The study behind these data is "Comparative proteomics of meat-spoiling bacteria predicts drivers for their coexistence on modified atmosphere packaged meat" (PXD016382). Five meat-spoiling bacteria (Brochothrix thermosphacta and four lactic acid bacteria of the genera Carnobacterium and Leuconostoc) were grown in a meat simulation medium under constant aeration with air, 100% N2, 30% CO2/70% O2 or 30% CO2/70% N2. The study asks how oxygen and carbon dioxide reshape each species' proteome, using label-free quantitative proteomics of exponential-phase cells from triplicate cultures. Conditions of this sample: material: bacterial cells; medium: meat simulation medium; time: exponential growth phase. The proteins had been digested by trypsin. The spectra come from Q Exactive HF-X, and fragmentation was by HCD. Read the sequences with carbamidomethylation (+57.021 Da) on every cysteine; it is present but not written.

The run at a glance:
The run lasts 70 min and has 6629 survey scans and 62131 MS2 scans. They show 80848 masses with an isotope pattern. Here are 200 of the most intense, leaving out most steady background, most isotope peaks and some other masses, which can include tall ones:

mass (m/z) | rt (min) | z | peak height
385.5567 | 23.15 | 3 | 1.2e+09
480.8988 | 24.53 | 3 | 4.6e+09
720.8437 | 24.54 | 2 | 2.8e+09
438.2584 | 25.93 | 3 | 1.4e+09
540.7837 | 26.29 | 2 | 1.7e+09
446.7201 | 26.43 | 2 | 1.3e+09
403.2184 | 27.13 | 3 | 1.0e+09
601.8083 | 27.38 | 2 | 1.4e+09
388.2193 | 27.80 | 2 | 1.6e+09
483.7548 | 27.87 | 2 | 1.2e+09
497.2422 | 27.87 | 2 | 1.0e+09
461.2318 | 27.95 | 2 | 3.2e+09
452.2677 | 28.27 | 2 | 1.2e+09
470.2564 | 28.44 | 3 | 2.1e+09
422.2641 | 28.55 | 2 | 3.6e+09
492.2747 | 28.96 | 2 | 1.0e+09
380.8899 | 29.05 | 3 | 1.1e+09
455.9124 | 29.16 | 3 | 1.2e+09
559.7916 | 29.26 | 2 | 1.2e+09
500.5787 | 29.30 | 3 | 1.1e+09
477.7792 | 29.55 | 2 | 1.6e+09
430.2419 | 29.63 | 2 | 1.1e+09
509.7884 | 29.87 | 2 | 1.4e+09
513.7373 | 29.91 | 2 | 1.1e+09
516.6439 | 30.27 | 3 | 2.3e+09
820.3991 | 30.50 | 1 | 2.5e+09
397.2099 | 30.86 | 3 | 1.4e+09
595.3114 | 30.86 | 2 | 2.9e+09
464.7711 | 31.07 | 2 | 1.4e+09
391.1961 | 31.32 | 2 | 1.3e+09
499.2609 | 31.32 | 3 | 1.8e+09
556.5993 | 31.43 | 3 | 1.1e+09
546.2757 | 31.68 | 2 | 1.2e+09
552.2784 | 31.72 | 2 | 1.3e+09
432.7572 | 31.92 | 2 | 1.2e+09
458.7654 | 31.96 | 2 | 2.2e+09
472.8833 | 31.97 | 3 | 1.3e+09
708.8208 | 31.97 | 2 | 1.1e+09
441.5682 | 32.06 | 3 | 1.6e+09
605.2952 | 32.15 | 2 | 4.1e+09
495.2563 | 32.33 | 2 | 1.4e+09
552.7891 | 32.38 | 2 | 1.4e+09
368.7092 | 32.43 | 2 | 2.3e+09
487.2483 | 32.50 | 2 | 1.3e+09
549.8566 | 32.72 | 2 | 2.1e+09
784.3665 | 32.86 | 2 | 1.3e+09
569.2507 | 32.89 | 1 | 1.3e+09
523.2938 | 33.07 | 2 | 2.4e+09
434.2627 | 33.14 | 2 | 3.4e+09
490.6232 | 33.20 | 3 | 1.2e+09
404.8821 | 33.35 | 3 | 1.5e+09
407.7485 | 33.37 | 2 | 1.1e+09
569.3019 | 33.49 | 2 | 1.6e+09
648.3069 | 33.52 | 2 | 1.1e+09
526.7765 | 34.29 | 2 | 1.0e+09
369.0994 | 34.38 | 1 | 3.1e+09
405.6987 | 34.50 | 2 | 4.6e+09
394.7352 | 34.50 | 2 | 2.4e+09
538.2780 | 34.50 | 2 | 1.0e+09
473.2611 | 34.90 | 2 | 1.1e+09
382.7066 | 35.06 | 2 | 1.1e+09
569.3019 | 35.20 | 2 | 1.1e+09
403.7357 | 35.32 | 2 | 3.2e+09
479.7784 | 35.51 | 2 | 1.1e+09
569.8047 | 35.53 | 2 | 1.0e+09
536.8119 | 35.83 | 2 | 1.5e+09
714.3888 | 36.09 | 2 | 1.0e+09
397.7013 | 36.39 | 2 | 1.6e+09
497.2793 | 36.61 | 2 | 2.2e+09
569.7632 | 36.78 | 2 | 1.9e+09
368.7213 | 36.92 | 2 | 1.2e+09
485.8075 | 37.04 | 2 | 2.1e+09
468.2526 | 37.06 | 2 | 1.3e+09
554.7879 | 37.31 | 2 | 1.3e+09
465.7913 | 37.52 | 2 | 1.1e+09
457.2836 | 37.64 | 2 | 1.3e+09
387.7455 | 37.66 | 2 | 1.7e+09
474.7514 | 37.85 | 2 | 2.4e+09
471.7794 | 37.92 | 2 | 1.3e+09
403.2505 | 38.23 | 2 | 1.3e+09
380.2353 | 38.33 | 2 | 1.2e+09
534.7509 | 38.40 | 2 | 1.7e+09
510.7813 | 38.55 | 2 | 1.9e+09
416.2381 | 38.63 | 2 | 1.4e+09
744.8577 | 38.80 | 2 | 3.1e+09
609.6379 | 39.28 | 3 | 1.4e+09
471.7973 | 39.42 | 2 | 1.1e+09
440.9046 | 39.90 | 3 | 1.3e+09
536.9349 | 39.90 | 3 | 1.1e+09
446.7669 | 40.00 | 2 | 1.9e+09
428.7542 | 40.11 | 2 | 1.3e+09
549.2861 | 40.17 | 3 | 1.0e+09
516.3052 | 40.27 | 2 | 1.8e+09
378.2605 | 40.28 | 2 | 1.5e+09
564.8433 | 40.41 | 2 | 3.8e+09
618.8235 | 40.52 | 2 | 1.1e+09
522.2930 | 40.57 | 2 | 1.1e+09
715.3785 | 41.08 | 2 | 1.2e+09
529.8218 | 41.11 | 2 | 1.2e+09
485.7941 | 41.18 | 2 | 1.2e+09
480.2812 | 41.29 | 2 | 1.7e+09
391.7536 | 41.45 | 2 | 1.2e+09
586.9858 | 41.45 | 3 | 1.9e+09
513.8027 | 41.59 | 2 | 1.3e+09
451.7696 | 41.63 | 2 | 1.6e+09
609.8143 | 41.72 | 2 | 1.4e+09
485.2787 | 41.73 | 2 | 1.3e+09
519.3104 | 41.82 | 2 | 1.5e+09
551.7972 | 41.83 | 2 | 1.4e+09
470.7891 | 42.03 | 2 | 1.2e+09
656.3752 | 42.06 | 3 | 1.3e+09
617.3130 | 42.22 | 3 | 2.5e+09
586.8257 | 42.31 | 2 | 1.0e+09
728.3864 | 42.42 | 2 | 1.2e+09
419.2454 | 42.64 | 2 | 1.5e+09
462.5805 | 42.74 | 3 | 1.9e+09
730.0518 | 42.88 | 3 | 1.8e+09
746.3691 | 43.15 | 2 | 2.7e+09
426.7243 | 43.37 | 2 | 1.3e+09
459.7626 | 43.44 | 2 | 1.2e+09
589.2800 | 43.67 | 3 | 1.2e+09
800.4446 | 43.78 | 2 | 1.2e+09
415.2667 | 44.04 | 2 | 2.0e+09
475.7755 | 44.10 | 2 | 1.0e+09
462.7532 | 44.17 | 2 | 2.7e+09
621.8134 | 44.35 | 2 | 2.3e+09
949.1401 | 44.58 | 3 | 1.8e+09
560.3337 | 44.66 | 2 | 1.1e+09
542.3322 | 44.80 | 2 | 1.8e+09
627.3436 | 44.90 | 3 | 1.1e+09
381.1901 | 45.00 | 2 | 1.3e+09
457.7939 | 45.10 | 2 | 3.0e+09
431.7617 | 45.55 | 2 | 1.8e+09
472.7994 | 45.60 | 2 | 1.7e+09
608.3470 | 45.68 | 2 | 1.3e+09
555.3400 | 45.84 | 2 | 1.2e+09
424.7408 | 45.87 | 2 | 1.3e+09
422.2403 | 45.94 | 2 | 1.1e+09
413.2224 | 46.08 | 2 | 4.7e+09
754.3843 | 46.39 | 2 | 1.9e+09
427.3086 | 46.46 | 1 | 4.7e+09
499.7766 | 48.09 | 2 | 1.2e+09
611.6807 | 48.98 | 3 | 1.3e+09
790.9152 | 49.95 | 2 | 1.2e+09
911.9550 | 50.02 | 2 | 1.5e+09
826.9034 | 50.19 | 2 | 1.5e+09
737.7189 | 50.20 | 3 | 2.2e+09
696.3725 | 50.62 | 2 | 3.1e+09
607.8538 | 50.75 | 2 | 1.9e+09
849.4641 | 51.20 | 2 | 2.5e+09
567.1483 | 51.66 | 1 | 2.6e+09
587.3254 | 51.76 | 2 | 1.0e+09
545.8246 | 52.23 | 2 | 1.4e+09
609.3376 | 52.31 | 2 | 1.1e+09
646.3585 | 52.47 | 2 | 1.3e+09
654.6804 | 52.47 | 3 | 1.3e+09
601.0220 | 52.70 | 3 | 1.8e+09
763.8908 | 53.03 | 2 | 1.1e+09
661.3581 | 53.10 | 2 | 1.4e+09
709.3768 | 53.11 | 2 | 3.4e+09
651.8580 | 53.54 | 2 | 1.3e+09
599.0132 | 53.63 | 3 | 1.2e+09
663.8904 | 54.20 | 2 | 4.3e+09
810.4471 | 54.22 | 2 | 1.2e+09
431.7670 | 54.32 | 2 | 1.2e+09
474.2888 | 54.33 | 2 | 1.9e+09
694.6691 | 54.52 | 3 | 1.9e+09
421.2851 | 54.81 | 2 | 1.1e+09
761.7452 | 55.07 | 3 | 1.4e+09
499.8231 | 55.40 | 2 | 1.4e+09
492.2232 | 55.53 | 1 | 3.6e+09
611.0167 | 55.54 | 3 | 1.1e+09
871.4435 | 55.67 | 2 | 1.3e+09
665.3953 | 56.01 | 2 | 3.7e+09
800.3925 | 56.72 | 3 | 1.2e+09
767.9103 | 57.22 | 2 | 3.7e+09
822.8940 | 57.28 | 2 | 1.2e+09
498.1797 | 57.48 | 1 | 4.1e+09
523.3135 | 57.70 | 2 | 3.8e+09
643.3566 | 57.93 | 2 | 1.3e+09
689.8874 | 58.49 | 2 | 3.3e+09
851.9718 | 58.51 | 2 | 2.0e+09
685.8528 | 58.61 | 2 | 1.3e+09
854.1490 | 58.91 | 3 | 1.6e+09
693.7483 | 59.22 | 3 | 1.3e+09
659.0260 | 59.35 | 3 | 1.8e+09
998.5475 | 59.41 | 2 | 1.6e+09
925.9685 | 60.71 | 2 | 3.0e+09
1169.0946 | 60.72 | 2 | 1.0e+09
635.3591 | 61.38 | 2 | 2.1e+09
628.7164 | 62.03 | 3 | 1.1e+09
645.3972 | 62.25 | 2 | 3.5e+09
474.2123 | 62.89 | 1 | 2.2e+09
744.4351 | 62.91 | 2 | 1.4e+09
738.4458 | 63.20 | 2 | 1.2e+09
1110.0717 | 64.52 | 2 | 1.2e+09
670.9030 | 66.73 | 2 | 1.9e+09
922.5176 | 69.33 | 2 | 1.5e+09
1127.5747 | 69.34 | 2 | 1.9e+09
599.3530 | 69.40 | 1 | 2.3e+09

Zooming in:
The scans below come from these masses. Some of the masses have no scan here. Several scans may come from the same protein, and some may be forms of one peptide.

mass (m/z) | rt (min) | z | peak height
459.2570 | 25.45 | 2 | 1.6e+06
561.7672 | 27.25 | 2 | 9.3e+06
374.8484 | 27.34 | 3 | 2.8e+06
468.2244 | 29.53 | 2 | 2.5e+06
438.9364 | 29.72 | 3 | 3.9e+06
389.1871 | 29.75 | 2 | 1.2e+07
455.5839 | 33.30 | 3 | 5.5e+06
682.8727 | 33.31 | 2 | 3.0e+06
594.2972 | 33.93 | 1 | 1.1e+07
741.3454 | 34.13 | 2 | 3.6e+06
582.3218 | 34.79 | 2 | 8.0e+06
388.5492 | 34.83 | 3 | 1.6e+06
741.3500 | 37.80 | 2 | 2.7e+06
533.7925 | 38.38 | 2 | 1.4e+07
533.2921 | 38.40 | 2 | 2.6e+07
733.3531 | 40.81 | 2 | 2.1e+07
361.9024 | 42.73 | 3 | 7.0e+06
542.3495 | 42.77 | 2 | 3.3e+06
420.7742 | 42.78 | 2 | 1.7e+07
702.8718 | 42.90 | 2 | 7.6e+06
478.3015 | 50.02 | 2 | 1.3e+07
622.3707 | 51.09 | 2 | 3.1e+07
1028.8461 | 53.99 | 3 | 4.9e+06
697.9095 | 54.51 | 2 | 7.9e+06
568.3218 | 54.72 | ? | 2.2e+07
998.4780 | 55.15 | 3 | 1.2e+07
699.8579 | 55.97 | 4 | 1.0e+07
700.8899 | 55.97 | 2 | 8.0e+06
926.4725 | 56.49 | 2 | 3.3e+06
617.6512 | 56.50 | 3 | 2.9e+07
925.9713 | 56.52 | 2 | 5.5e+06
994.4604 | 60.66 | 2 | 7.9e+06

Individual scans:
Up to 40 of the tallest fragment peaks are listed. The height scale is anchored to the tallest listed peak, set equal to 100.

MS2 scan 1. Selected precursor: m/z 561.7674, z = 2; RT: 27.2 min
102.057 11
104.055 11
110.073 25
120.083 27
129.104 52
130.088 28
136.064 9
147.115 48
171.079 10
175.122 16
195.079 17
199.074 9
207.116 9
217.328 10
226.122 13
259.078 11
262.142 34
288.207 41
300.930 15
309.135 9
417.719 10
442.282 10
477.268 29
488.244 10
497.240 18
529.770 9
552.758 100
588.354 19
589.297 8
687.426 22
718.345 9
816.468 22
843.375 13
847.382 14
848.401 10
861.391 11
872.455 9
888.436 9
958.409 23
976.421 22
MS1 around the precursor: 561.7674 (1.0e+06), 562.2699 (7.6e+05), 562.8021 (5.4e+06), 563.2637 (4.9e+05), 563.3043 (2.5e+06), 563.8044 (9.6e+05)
Ion assignments: y_1 +K at 147.115 | y_2 +D at 262.142 | y_8^2 at 497.240 | b_5^2 at 309.135 | b_7 +LM at 861.391 | b_8 +D at 976.421 | y_1-H2O at 129.104 | y_1-NH3 at 130.088 | y_7-H2O at 888.436 | y_8-H2O^2 at 488.244 | b_2-H2O at 199.074 | b_7-H2O at 843.375 | b_8-H2O at 958.409 | a_1 at 102.057 | precursor-H2O^2 at 552.758 | M immonium at 104.055
Interpretation: ESEDRLMDK, probability 99%
Source protein: ParB/RepB/Spo0J family partition protein (RAK27_13050, A0AAW9K135)

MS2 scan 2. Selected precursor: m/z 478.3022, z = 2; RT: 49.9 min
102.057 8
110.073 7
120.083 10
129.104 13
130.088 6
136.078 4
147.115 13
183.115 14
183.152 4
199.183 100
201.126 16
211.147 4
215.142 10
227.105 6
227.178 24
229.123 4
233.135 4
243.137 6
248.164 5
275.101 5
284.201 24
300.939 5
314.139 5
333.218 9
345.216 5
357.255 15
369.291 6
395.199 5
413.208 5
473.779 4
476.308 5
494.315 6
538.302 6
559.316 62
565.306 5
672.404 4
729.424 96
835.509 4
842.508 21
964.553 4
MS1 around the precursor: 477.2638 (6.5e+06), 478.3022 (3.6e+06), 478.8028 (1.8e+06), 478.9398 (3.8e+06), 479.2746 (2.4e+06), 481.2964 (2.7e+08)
Ion assignments: y_1 +K at 147.115 | y_3 +SV at 333.218 | y_5 +PE at 559.316 | y_6 +L at 672.404 | y_7 +G at 729.424 | y_8 +L at 842.508 | b_2 +LL at 227.178 | b_3 +G at 284.201 | y_1-H2O at 129.104 | y_1-NH3 at 130.088 | a_2 at 199.183 | int(LP-CO) at 183.152 | int(LP) at 211.147 | int(PE) at 227.105 | int(PES) at 314.139 | int(PESV) at 413.208 | E immonium at 102.057
Interpretation: LLGLPESVK, probability 99%
Source protein: ParB/RepB/Spo0J family partition protein (RAK27_13050, A0AAW9K135)
Probable second peptide in the scan: EVLEEDLIHPLK, charge 3, m/z 478.94; its peaks: b_2 at 229.123 | y_3 at 357.255 | y_4 at 494.315 | y_7 at 835.509 | y_8 at 964.553

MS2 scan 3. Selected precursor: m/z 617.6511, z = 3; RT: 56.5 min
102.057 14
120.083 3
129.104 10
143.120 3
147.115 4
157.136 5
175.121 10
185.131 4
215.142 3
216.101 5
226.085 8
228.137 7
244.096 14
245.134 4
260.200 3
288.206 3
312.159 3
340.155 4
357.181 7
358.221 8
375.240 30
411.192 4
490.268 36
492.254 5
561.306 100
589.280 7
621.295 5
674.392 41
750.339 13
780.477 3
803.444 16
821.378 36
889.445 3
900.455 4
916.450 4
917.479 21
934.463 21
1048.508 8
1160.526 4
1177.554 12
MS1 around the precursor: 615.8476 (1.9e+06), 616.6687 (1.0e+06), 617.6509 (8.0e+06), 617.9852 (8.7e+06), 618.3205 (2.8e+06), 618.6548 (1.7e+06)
Ion assignments: y_1 +R at 175.121 | y_2 +I at 288.206 | y_3 +S at 375.240 | y_4 +D at 490.268 | y_5 +A at 561.306 | y_6 +L at 674.392 | y_7 +E at 803.444 | y_8 +N at 917.479 | b_4 at 492.254 | b_5 +E at 621.295 | b_6 +E at 750.339 | b_7 +A at 821.378 | b_7^2 at 411.192 | b_8 +L at 934.463 | b_9 +N at 1048.508 | b_10 +E at 1177.554 | b_10^2 at 589.280 | y_8-NH3 at 900.455 | b_8-H2O at 916.450 | b_10-NH3 at 1160.526 | int(AL-CO) at 157.136 | int(AL) at 185.131 | int(NE-CO) at 216.101 | int(NE-H2O) at 226.085 | int(LN) at 228.137 | int(NE) at 244.096 | int(LNE) at 357.181 | E immonium at 102.057 | F immonium at 120.083
Interpretation: KTFDEEALNELADSIR, probability 99%
Source protein: ParB/RepB/Spo0J family partition protein (RAK27_13050, A0AAW9K135)

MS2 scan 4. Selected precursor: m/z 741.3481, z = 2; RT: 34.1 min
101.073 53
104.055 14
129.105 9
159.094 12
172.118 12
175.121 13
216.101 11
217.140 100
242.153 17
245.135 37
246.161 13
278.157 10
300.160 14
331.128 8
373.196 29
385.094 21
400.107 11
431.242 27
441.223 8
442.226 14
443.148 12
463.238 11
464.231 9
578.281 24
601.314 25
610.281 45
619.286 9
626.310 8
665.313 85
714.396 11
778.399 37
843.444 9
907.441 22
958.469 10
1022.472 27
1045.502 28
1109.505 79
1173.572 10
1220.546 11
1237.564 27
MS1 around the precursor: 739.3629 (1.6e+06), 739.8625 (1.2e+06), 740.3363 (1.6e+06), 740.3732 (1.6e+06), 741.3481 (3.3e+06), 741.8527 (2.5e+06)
Ion assignments: y_1 +R at 175.121 | y_2 +A at 246.161 | y_4 +GQ at 431.242 | y_5 +M(+15.99) at 578.281 | y_6 +S at 665.313 | y_7 +I at 778.399 | y_8 +E at 907.441 | y_9 +D at 1022.472 | y_10 +S at 1109.505 | y_11 +Q at 1237.564 | y_11^2 at 619.286 | b_2 +ML at 245.135 | b_3 +Q at 373.196 | y_6-CH4SO at 601.314 | y_7-CH4SO at 714.396 | y_8-CH4SO at 843.444 | y_9-CH4SO at 958.469 | y_10-CH4SO at 1045.502 | y_11-CH4SO at 1173.572 | y_11-NH3 at 1220.546 | y_11-H2O^2 at 610.281 | a_2 at 217.140 | int(QS) at 216.101 | int(LQ) at 242.153 | int(QSD) at 331.128 | Q immonium at 101.073 | M immonium at 104.055
Interpretation: MLQSDEISM(+15.99)GQAR, probability 99%
Source protein: ParB/RepB/Spo0J family partition protein (RAK27_13050, A0AAW9K135)

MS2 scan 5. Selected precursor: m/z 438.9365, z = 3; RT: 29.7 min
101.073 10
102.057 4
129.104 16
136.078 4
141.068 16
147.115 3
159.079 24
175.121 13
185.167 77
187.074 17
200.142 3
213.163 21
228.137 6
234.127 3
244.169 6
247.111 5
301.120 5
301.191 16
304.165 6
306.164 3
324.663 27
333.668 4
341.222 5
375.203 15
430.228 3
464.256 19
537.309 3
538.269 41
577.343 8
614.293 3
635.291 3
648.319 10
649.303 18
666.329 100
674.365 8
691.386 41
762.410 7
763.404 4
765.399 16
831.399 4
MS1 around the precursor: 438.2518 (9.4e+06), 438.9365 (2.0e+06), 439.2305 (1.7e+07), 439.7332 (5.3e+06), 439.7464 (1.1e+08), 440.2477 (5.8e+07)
Ion assignments: y_1 +R at 175.121 | y_7^2 at 430.228 | y_9^2 +LT at 537.309
Interpretation: LKLTQEEVAKR, probability 90%
Source protein: ParB/RepB/Spo0J family partition protein (RAK27_13050, A0AAW9K135)

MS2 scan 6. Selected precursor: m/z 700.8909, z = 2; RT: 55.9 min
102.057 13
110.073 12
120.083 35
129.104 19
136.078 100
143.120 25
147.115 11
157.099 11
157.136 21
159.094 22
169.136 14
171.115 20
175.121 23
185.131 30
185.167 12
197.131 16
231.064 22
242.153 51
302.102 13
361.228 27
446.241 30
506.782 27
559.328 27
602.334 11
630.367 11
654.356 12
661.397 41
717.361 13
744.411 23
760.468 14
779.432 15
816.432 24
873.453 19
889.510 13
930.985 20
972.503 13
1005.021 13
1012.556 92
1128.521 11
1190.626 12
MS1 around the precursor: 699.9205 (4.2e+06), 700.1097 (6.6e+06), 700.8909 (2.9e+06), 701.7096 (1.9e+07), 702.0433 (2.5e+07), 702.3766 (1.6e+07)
Ion assignments: y_1 +R at 175.121 | y_6 at 602.334 | y_7 +D at 717.361 | y_8 +V at 816.432 | y_10 +PV at 1012.556 | y_10^2 at 506.782 | b_2 +AL at 185.131 | b_3 +G at 242.153 | a_2 at 157.136 | int(DAD) at 302.102 | F immonium at 120.083
Interpretation: ALGFPVVDADIGAR, probability 99%
Source protein: Dephospho-CoA kinase (coaE, A0AAW9K978)

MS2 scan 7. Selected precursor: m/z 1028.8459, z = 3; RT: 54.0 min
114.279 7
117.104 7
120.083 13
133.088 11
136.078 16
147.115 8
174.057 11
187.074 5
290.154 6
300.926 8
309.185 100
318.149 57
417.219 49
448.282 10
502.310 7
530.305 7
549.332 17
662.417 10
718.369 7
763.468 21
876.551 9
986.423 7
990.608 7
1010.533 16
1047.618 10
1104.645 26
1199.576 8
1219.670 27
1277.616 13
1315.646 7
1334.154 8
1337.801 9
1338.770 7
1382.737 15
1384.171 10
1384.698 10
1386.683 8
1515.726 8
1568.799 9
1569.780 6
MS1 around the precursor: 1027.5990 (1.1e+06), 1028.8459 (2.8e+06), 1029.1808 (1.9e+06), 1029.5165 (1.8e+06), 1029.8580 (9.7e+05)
Ion assignments: none made
Interpretation: not identified

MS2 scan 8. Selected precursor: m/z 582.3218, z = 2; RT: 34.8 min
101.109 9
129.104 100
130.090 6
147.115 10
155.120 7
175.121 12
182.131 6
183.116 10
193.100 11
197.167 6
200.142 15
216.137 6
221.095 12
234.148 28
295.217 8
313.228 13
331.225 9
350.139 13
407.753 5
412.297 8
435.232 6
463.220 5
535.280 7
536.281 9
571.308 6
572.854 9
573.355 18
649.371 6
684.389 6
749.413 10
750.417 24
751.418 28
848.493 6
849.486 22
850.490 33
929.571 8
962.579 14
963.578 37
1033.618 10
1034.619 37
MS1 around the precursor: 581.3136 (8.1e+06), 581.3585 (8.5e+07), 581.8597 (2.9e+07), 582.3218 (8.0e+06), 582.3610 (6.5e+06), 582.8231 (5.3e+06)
Ion assignments: y_1 +R at 175.121 | y_2 +R at 331.225 | y_7^2 at 407.753 | b_2 +GY at 221.095 | b_3 +E at 350.139 | b_4 +I at 463.220 | y_5-NH3 at 571.308 | y_6-NH3 at 684.389 | a_2 at 193.100 | a_4 at 435.232
Interpretation: GYEIIAGERR, probability 90%
Source protein: ParB/RepB/Spo0J family partition protein (RAK27_13050, A0AAW9K135)

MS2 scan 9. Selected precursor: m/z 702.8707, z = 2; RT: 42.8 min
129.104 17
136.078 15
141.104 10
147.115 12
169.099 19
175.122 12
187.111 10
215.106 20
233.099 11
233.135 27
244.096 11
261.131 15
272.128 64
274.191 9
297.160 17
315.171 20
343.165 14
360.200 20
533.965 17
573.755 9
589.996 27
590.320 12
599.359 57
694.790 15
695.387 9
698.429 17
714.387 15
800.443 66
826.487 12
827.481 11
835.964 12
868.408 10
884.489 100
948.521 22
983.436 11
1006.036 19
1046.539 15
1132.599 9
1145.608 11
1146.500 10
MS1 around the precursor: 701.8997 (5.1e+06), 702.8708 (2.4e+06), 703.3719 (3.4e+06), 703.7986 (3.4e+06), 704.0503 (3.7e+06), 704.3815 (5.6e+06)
Ion assignments: none made
Interpretation: no peptide assigned

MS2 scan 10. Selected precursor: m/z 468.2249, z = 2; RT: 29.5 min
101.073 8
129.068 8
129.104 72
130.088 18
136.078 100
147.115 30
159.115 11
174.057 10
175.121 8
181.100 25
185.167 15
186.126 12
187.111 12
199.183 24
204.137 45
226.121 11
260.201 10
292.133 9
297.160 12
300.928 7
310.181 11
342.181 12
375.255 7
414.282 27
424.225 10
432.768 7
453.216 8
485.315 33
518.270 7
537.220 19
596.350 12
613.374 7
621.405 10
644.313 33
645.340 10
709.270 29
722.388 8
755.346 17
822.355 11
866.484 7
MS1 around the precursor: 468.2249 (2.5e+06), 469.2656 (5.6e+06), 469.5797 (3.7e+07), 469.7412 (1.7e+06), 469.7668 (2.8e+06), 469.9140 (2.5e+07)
Ion assignments: y_1 +K at 147.115 | y_2 +G at 204.137 | y_4 +GY at 424.225 | y_6 +GY at 644.313 | b_2 +YQ at 292.133 | y_1-H2O at 129.104 | y_1-NH3 at 130.088 | y_2-H2O at 186.126 | y_2-NH3 at 187.111 | y_7-NH3 at 755.346 | Q immonium at 101.073 | Y immonium at 136.078
Interpretation: YQGYGYGK, probability 99%
Source protein: GNAT family N-acetyltransferase (RAK27_17600, A0AAW9K0U3)

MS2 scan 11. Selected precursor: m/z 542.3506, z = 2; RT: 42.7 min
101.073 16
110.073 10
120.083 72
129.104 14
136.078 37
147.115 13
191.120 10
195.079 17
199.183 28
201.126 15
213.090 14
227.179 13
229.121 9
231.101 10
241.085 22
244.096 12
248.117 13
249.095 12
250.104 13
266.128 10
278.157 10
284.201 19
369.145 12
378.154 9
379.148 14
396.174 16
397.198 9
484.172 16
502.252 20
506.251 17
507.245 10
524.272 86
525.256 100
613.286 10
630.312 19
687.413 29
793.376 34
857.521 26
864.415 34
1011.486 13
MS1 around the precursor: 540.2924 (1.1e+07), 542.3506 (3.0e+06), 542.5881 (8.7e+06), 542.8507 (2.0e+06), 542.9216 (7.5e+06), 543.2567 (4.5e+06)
Relative to scan 2, this peptide measures about 128.10 Da heavier. Shared peaks include that scan's b_2, b_3 and y_1. Shifted by that mass: scan 2's y_5 to 687.413 (y_6 here), y_7 to 857.521 (y_8 here).
Ion assignments: y_1 +K at 147.115 | y_6 at 687.413 | y_8 +GL at 857.521 | b_2 +LL at 227.179 | b_3 +G at 284.201 | y_1-H2O at 129.104 | a_2 at 199.183
Interpretation: LLGLPESVKK, probability 90%
Source protein: ParB/RepB/Spo0J family partition protein (RAK27_13050, A0AAW9K135)
Probable second peptide in the scan: EEQDLFAYQSHMK, charge 3, m/z 542.59; its peaks: y_2 at 278.157 | y_4 at 502.252 | y_5 at 630.312 | y_6 at 793.376 | y_7 at 864.415 | y_8 at 1011.486

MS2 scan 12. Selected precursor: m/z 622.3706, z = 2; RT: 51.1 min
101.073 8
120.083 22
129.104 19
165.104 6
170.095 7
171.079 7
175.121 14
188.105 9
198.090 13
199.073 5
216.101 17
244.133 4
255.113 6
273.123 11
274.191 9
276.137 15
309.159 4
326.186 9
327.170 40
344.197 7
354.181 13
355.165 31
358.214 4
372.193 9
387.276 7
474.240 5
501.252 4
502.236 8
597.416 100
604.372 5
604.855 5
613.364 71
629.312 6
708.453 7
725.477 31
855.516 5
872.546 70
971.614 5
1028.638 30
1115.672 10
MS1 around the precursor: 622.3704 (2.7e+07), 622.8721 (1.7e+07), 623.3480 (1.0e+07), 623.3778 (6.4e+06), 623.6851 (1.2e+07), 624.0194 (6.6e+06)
Ion assignments: y_1 +R at 175.121 | y_2 +V at 274.191 | y_3 +I at 387.276 | y_5 +PI at 597.416 | y_6 +Q at 725.477 | y_7 +F at 872.546 | y_8 +V at 971.614 | y_9 +G at 1028.638 | y_10 +S at 1115.672 | b_2 +QS at 216.101 | b_3 +G at 273.123 | b_4 +V at 372.193 | y_6-NH3 at 708.453 | y_7-NH3 at 855.516 | b_2-H2O at 198.090 | b_2-NH3 at 199.073 | b_3-H2O at 255.113 | b_4-H2O at 354.181 | b_4-NH3 at 355.165 | b_5-H2O at 501.252 | b_5-NH3 at 502.236 | b_6-H2O at 629.312 | a_1 at 101.073 | a_2 at 188.105 | a_4 at 344.197 | precursor-H2O^2 at 613.364 | int(SGV) at 244.133 | int(FQ) at 276.137 | F immonium at 120.083
Interpretation: QSGVFQPIIVR, probability 99%
Source protein: ParB/RepB/Spo0J family partition protein (RAK27_13050, A0AAW9K135)

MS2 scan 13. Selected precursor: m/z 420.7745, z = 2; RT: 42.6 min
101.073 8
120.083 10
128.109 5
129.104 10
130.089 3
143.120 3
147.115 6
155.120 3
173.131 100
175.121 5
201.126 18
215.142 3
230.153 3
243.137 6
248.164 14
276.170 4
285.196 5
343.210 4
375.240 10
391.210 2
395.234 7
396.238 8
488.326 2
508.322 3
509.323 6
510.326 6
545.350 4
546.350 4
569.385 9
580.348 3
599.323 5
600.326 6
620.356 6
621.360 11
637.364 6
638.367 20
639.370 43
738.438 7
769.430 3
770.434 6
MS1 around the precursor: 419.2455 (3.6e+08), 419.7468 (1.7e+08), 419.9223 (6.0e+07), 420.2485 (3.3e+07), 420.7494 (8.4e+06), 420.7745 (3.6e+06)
Ion assignments: y_1 +R at 175.121 | y_5 at 569.385 | y_5^2 at 285.196
Interpretation: ATVPAIIR, probability 80%
Source protein: ParB/RepB/Spo0J family partition protein (RAK27_13050, A0AAW9K135), if the peptide is right

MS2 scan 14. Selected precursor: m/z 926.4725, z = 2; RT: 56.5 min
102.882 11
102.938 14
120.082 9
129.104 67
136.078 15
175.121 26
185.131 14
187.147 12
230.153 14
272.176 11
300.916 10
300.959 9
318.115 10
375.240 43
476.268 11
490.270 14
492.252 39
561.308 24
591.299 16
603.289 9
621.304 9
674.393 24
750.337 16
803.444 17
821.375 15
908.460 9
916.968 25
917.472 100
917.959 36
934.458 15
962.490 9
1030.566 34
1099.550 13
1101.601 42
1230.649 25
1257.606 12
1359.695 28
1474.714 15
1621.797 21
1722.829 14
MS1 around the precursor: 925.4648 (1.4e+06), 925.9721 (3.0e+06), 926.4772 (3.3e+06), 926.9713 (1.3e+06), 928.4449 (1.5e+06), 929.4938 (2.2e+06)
Ion assignments: y_1 +R at 175.121 | y_3 +SI at 375.240 | y_4 +D at 490.270 | y_5 +A at 561.308 | y_6 +L at 674.393 | y_7 +E at 803.444 | y_8 +N at 917.472 | y_9 +L at 1030.566 | y_10 +A at 1101.601 | y_11 +E at 1230.649 | y_12 +E at 1359.695 | y_13 +D at 1474.714 | y_14 +F at 1621.797 | y_15 +T at 1722.829 | b_2 +KT at 230.153 | b_4 +FD at 492.252 | b_5 +E at 621.304 | b_6 +E at 750.337 | b_7 +A at 821.375 | b_8 +L at 934.458 | b_5-H2O at 603.289 | precursor-H2O^2 at 916.968 | int(AL) at 185.131 | F immonium at 120.082
Interpretation: KTFDEEALNELADSIR picked at isotope +1, probability 99%
Source protein: ParB/RepB/Spo0J family partition protein (RAK27_13050, A0AAW9K135)

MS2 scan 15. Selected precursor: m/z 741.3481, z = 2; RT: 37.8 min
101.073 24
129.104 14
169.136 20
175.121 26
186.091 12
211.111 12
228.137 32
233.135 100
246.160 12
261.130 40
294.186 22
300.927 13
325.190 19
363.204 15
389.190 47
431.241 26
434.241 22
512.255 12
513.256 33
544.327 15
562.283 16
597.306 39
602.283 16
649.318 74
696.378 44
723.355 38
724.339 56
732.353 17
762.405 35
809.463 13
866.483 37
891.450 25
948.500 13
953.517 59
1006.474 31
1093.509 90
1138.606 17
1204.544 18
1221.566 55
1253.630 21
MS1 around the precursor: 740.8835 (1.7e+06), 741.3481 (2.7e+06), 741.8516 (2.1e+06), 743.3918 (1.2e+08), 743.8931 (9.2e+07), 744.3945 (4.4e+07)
Same precursor as scan 4, but 4 min later. A modification may sit on another residue here, which would move the fragments between the two sites. The peaks in common include that scan's y_1, y_2 and y_4.
Ion assignments: y_1 +R at 175.121 | y_2 +A at 246.160 | y_4 +GQ at 431.241 | y_5 +M at 562.283 | y_6 +S at 649.318 | y_7 +I at 762.405 | y_8 +E at 891.450 | y_9 +D at 1006.474 | y_10 +S at 1093.509 | y_11 +Q at 1221.566 | b_2 +M(+15.99)L at 261.130 | b_3 +Q at 389.190 | y_11-NH3 at 1204.544 | y_11-H2O^2 at 602.283 | b_3-CH4SO at 325.190 | a_2 at 233.135 | int(GQ) at 186.091 | Q immonium at 101.073
Interpretation: M(+15.99)LQSDEISMGQAR, probability 99%
Source protein: ParB/RepB/Spo0J family partition protein (RAK27_13050, A0AAW9K135)

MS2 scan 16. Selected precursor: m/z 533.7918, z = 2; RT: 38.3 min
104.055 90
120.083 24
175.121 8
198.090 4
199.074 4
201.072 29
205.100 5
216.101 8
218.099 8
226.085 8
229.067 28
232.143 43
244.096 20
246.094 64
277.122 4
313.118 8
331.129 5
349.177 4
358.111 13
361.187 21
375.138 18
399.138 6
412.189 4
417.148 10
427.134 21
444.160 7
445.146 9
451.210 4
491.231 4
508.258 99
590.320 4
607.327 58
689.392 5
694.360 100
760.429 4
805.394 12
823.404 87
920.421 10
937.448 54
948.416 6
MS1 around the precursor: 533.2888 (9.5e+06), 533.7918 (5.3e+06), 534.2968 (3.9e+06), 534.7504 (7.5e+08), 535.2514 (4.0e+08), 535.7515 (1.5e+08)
Ion assignments: y_3 +SDK at 349.177 | y_5 +QI at 590.320 | y_6 +V at 689.392 | y_7 +A at 760.429 | b_2 +FG at 205.100 | F immonium at 120.083
Interpretation: FGTAVQISDK picked at isotope +1, probability 80%
Source protein: ParB/RepB/Spo0J family partition protein (RAK27_13050, A0AAW9K135), if the peptide is right

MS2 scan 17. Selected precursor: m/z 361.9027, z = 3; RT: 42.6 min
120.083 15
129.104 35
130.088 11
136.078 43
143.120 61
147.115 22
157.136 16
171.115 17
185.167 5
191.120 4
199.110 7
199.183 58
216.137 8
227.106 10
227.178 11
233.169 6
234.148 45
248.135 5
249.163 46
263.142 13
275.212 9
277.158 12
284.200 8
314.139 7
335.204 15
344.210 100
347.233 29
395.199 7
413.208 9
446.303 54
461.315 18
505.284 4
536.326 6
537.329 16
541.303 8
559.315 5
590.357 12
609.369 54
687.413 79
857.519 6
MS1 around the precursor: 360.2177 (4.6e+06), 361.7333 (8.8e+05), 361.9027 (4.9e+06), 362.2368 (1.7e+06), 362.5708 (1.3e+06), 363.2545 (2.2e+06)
The same neutral mass as scan 11, in a different charge state and at about the same time. Shared peaks include that scan's b_2, b_3, y_1, y_6 and y_8.
Ion assignments: y_1 +K at 147.115 | y_2 +K at 275.212 | y_4 +SV at 461.315 | y_5 +E at 590.357 | y_6 +P at 687.413 | y_6^2 at 344.210 | y_8 +GL at 857.519 | b_2 +LL at 227.178 | b_3 +G at 284.200 | y_1-H2O at 129.104 | y_1-NH3 at 130.088 | y_6-H2O^2 at 335.204 | a_2 at 199.183 | int(PES) at 314.139 | int(PESV) at 413.208 | int(PESVK) at 541.303
Interpretation: LLGLPESVKK, probability 99%
Source protein: ParB/RepB/Spo0J family partition protein (RAK27_13050, A0AAW9K135)

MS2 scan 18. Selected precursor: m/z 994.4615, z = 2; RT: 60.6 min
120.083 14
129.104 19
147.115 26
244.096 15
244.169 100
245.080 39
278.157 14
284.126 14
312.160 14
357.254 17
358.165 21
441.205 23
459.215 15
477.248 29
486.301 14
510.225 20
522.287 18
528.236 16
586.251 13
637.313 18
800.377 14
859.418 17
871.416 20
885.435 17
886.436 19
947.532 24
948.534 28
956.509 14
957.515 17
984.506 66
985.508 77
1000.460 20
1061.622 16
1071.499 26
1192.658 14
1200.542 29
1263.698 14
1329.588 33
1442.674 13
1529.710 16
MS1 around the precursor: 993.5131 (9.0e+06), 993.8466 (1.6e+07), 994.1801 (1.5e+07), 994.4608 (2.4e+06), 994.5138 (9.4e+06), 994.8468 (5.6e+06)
Ion assignments: y_1 +K at 147.115 | y_2 +M at 278.157 | y_4 +ML at 522.287 | y_5 +D at 637.313 | y_6 +Y at 800.377 | y_7 +A at 871.416 | y_8 +E at 1000.460 | y_9 +A at 1071.499 | y_10 +E at 1200.542 | y_11 +E at 1329.588 | y_12 +L at 1442.674 | y_13 +S at 1529.710 | b_2 +ED at 245.080 | b_3 +L at 358.165 | b_4 +T at 459.215 | y_1-H2O at 129.104 | b_4-H2O at 441.205 | b_5-H2O at 528.236
Interpretation: EDLTSLEEAEAYDMLMK, probability 99%
Source protein: ParB/RepB/Spo0J family partition protein (RAK27_13050, A0AAW9K135)
Probable second peptide in the scan: AMSDRPQVVPEGSTNFAMISQFVEIPK, charge 3, m/z 993.51; its peaks: y_2 at 244.169 | y_3 at 357.254 | y_4 at 486.301 | b_8 at 885.435 | y_8 at 947.532 | b_9 at 984.506

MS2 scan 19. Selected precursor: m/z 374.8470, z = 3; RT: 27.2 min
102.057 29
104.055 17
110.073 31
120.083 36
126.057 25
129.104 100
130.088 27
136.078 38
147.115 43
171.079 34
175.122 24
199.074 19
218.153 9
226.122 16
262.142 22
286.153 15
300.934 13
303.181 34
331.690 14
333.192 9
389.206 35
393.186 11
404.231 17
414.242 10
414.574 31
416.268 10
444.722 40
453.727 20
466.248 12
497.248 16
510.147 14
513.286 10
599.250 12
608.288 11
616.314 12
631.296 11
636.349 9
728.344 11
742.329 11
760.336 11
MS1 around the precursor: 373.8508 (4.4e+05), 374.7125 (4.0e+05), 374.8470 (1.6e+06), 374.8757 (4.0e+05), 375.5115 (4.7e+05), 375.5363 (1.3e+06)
Same neutral mass as scan 1, at another charge and at about the same time. Shared peaks include that scan's y_1, y_2 and y_8^2.
Ion assignments: y_1 +K at 147.115 | y_2 +D at 262.142 | y_3 +M at 393.186 | y_5^2 +RL at 331.690 | y_6^2 +D at 389.206 | y_7^2 +E at 453.727 | y_8^2 +S at 497.248 | y_1-H2O at 129.104 | y_1-NH3 at 130.088 | y_7-H2O^2 at 444.722 | b_2-H2O at 199.074 | b_5-H2O at 599.250 | a_1 at 102.057 | M immonium at 104.055
Interpretation: ESEDRLMDK, probability 99%
Source protein: ParB/RepB/Spo0J family partition protein (RAK27_13050, A0AAW9K135)

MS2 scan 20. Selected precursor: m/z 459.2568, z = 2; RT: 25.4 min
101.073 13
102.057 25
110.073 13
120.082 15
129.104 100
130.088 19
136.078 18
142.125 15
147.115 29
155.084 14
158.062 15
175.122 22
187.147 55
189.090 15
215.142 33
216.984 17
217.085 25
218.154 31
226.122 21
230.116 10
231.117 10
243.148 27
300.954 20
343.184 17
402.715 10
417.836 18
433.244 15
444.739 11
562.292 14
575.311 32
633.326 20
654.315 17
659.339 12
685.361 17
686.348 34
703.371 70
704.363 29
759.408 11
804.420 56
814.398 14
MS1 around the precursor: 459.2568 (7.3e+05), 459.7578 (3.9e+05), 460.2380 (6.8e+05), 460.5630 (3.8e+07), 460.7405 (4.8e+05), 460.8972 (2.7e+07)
Ion assignments: y_1 +K at 147.115 | y_2 +A at 218.154 | y_5 +EEV at 575.311 | y_6 +Q at 703.371 | y_7 +T at 804.420 | y_7^2 at 402.715 | b_2 +LT at 215.142 | y_1-H2O at 129.104 | y_1-NH3 at 130.088 | y_6-H2O at 685.361 | y_6-NH3 at 686.348 | y_6-H2O^2 at 343.184 | a_2 at 187.147 | int(TQ) at 230.116 | Q immonium at 101.073 | E immonium at 102.057
Interpretation: LTQEEVAK, probability 99%
Source protein: ParB/RepB/Spo0J family partition protein (RAK27_13050, A0AAW9K135)
Probable second peptide in the scan: EADDKIAAESQAK, charge 3, m/z 459.24; its peaks: y_4 at 433.244 | y_5 at 562.292 | y_6 at 633.326 | y_7 at 704.363

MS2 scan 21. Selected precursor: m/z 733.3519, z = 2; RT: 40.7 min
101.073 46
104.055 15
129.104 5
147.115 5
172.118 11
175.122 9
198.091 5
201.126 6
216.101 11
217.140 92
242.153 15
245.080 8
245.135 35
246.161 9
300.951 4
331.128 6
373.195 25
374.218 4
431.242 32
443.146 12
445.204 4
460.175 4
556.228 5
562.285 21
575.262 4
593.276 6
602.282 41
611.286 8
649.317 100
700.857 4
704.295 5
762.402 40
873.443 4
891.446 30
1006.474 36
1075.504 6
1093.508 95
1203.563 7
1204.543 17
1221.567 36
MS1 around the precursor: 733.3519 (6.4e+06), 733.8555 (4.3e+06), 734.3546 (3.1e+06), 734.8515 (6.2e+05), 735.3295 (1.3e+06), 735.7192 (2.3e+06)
Relative to scan 4, the neutral mass is about 15.99 Da lighter. Recurring here: scan 4's b_2, b_3, y_1, y_2 and y_4. Moved by the same mass: scan 4's y_5 to 562.285, y_6 to 649.317, y_7 to 762.402, y_8 to 891.446, y_9 to 1006.474.
Ion assignments: y_1 +R at 175.122 | y_2 +A at 246.161 | y_3 +Q at 374.218 | y_4 +G at 431.242 | y_5 +M at 562.285 | y_6 +S at 649.317 | y_7 +I at 762.402 | y_8 +E at 891.446 | y_9 +D at 1006.474 | y_10 +S at 1093.508 | y_11 +Q at 1221.567 | y_11^2 at 611.286 | b_2 +ML at 245.135 | b_3 +Q at 373.195 | b_5 +SD at 575.262 | b_6 +E at 704.295 | y_8-H2O at 873.443 | y_10-H2O at 1075.504 | y_11-H2O at 1203.563 | y_11-NH3 at 1204.543 | y_11-H2O^2 at 602.282 | a_2 at 217.140 | int(QS-H2O) at 198.091 | int(IS) at 201.126 | int(QS) at 216.101 | int(LQ) at 242.153 | int(DE) at 245.080 | int(QSD) at 331.128 | int(QSDE) at 460.175 | Q immonium at 101.073 | M immonium at 104.055
Interpretation: MLQSDEISMGQAR, probability 99%
Source protein: ParB/RepB/Spo0J family partition protein (RAK27_13050, A0AAW9K135)

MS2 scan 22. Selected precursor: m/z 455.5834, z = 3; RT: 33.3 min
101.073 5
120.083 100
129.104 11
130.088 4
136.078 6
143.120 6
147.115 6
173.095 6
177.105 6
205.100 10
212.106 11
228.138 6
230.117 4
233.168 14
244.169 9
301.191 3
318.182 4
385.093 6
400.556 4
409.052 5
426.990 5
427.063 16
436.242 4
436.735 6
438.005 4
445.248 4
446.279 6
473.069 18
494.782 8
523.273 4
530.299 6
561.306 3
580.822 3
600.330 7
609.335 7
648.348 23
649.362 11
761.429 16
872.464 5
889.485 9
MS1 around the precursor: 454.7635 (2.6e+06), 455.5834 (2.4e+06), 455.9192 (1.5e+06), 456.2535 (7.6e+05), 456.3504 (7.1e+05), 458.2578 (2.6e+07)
Ion assignments: y_1 +K at 147.115 | y_3 +GN at 318.182 | y_4 +K at 446.279 | y_5 +D at 561.306 | y_7 +IS at 761.429 | y_8 +Q at 889.485 | y_8^2 at 445.248 | y_9^2 +V at 494.782 | y_10^2 +A at 530.299 | y_11^2 +T at 580.822 | y_12^2 +G at 609.335 | b_2 +FG at 205.100 | y_1-H2O at 129.104 | y_1-NH3 at 130.088 | y_8-NH3 at 872.464 | y_8-H2O^2 at 436.242 | y_8-NH3^2 at 436.735 | y_12-H2O^2 at 600.330 | a_2 at 177.105 | int(TA) at 173.095 | int(GTA-H2O) at 212.106 | int(VQ) at 228.138 | int(GTA) at 230.117 | Q immonium at 101.073 | F immonium at 120.083
Interpretation: FGTAVQISDKGNK, probability 99%
Source protein: ParB/RepB/Spo0J family partition protein (RAK27_13050, A0AAW9K135)

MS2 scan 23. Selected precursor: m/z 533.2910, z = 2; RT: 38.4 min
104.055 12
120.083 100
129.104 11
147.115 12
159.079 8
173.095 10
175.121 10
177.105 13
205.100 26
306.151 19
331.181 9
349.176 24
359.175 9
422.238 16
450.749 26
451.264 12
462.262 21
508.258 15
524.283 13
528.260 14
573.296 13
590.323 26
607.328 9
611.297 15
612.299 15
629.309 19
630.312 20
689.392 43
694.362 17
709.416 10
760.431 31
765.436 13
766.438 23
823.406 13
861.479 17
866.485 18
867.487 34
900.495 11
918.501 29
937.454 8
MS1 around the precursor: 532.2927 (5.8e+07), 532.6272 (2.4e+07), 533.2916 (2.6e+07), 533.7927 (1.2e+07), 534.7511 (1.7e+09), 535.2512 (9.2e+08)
Relative to scan 22, the neutral mass is about 299.16 Da lighter. Recurring here: scan 22's b_2 and y_1. Shifted by that mass: scan 22's y_7 to 462.262 (y_4 here), y_8 to 590.323 (y_5 here).
Ion assignments: y_1 +K at 147.115 | y_3 +SD at 349.176 | y_4 +I at 462.262 | y_5 +Q at 590.323 | y_6 +V at 689.392 | y_7 +A at 760.431 | y_8 +T at 861.479 | y_9 +G at 918.501 | b_2 +FG at 205.100 | b_3 +T at 306.151 | y_1-H2O at 129.104 | y_5-NH3 at 573.296 | y_8-H2O^2 at 422.238 | y_9-H2O at 900.495 | y_9-H2O^2 at 450.749 | b_4-H2O at 359.175 | a_2 at 177.105 | precursor-H2O^2 at 524.283 | int(GT) at 159.079 | int(TA) at 173.095 | F immonium at 120.083
Interpretation: FGTAVQISDK, probability 99%
Source protein: ParB/RepB/Spo0J family partition protein (RAK27_13050, A0AAW9K135)
Probable second peptide in the scan: RADGQTVTGGSILYR, charge 3, m/z 531.96; its peaks: y_1 at 175.121 | b_5 at 528.260 | b_6 at 629.309 | y_7 at 765.436 | y_8 at 866.485

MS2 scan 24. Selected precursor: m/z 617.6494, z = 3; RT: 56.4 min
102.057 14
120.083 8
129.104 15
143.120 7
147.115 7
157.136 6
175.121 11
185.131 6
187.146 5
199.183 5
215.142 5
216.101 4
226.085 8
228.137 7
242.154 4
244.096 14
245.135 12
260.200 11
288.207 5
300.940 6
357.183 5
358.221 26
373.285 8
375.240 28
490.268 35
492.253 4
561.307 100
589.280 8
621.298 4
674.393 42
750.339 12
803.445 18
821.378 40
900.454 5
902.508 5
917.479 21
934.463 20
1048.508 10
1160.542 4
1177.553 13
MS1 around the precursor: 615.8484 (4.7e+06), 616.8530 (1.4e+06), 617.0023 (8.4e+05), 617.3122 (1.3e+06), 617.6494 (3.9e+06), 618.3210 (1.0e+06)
Same precursor as scan 3 and at about the same time. Shared peaks include that scan's b_10^2, y_1, y_2, y_3, y_4, y_5, y_6 and y_8.
Ion assignments: y_1 +R at 175.121 | y_2 +I at 288.207 | y_3 +S at 375.240 | y_4 +D at 490.268 | y_5 +A at 561.307 | y_6 +L at 674.393 | y_8 +NE at 917.479 | b_4 at 492.253 | b_5 +E at 621.298 | b_6 +E at 750.339 | b_7 +A at 821.378 | b_8 +L at 934.463 | b_9 +N at 1048.508 | b_10 +E at 1177.553 | b_10^2 at 589.280 | y_8-NH3 at 900.454 | int(AL-CO) at 157.136 | int(AL) at 185.131 | int(NE-CO) at 216.101 | int(NE-H2O) at 226.085 | int(LN) at 228.137 | int(NE) at 244.096 | int(LNE) at 357.183 | E immonium at 102.057 | F immonium at 120.083
Interpretation: KTFDEEALNELADSIR, probability 99%
Source protein: ParB/RepB/Spo0J family partition protein (RAK27_13050, A0AAW9K135)

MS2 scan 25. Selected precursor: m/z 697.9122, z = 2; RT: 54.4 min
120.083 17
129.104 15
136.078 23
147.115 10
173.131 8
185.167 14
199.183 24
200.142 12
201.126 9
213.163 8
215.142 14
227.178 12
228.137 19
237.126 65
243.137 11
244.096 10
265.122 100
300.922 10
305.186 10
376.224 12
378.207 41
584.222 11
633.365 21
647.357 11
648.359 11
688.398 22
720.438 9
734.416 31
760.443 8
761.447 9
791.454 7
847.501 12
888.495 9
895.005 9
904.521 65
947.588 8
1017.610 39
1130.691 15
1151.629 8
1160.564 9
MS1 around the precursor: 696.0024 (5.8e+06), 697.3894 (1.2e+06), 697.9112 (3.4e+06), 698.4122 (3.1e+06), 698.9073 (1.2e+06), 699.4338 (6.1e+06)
Ion assignments: y_1 +K at 147.115 | y_3 +TG at 305.186 | y_4 +A at 376.224 | y_7 +GSI at 633.365 | y_8 +T at 734.416 | y_9 +L at 847.501 | y_10 +G at 904.521 | y_11 +L at 1017.610 | y_12 +I at 1130.691 | b_2 +TY at 265.122 | b_3 +I at 378.207 | y_1-H2O at 129.104 | b_9-H2O at 888.495 | a_2 at 237.126 | int(SI-CO) at 173.131 | int(IL-CO) at 199.183 | int(SI) at 201.126 | int(LT) at 215.142 | int(IL) at 227.178 | Y immonium at 136.078
Interpretation: TYILGLTGSIATGK, probability 90%
Source protein: Dephospho-CoA kinase (coaE, A0AAW9K978)

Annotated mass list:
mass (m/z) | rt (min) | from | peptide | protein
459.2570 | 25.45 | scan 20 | LTQEEVAK | ParB/RepB/Spo0J family partition protein (A0AAW9K135)
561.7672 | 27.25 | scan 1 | ESEDRLMDK | ParB/RepB/Spo0J family partition protein (A0AAW9K135)
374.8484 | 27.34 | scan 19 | ESEDRLMDK | ParB/RepB/Spo0J family partition protein (A0AAW9K135)
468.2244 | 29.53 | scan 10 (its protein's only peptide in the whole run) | YQGYGYGK | GNAT family N-acetyltransferase (A0AAW9K0U3) (rests on one peptide)
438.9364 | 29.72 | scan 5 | LKLTQEEVAKR | ParB/RepB/Spo0J family partition protein (A0AAW9K135)
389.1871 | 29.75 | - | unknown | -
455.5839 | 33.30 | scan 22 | FGTAVQISDKGNK | ParB/RepB/Spo0J family partition protein (A0AAW9K135)
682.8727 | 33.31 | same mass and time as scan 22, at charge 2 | FGTAVQISDKGNK | ParB/RepB/Spo0J family partition protein (A0AAW9K135)
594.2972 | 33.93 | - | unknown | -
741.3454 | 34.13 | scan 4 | MLQSDEISM(+15.99)GQAR | ParB/RepB/Spo0J family partition protein (A0AAW9K135)
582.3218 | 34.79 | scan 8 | GYEIIAGERR | ParB/RepB/Spo0J family partition protein (A0AAW9K135)
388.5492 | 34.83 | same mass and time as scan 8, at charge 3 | GYEIIAGERR | ParB/RepB/Spo0J family partition protein (A0AAW9K135)
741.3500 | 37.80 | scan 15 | M(+15.99)LQSDEISMGQAR | ParB/RepB/Spo0J family partition protein (A0AAW9K135)
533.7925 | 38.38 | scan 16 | FGTAVQISDK picked at isotope +1 (uncertain) | ParB/RepB/Spo0J family partition protein (A0AAW9K135), if the peptide is right
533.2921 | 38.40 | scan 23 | FGTAVQISDK | ParB/RepB/Spo0J family partition protein (A0AAW9K135)
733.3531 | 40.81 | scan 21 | MLQSDEISMGQAR | ParB/RepB/Spo0J family partition protein (A0AAW9K135)
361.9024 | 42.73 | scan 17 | LLGLPESVKK | ParB/RepB/Spo0J family partition protein (A0AAW9K135)
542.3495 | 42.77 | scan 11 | LLGLPESVKK | ParB/RepB/Spo0J family partition protein (A0AAW9K135)
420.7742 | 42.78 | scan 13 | ATVPAIIR (uncertain) | ParB/RepB/Spo0J family partition protein (A0AAW9K135), if the peptide is right
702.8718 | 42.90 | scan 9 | unknown | -
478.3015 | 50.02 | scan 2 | LLGLPESVK | ParB/RepB/Spo0J family partition protein (A0AAW9K135)
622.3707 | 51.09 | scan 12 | QSGVFQPIIVR | ParB/RepB/Spo0J family partition protein (A0AAW9K135)
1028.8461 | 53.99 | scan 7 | unknown | -
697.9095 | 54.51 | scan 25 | TYILGLTGSIATGK | coaE
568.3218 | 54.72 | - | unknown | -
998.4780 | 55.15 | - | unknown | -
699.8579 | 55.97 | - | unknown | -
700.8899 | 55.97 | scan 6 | ALGFPVVDADIGAR | coaE
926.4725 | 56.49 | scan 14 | KTFDEEALNELADSIR picked at isotope +1 | ParB/RepB/Spo0J family partition protein (A0AAW9K135)
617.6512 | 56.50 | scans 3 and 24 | KTFDEEALNELADSIR | ParB/RepB/Spo0J family partition protein (A0AAW9K135)
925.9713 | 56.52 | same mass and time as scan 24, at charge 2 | KTFDEEALNELADSIR | ParB/RepB/Spo0J family partition protein (A0AAW9K135)
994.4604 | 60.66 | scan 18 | EDLTSLEEAEAYDMLMK | ParB/RepB/Spo0J family partition protein (A0AAW9K135)

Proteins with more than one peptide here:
- Scans 1, 2, 3, 4, 5, 8, 11, 12, 14, 15, 17, 18, 19, 20, 21, 22, 23 and 24: 12 peptides of ParB/RepB/Spo0J family partition protein (RAK27_13050, A0AAW9K135). These scans cover residues 50-76, 82-91, 127-143, 145-155, 169-191 and 248-269 of its 297 residues. Scans 13 and 16 may belong here too.
- Scans 6 and 25: 2 peptides of Dephospho-CoA kinase (coaE, A0AAW9K978). These scans cover residues 2-15 and 24-37 of its 204 residues.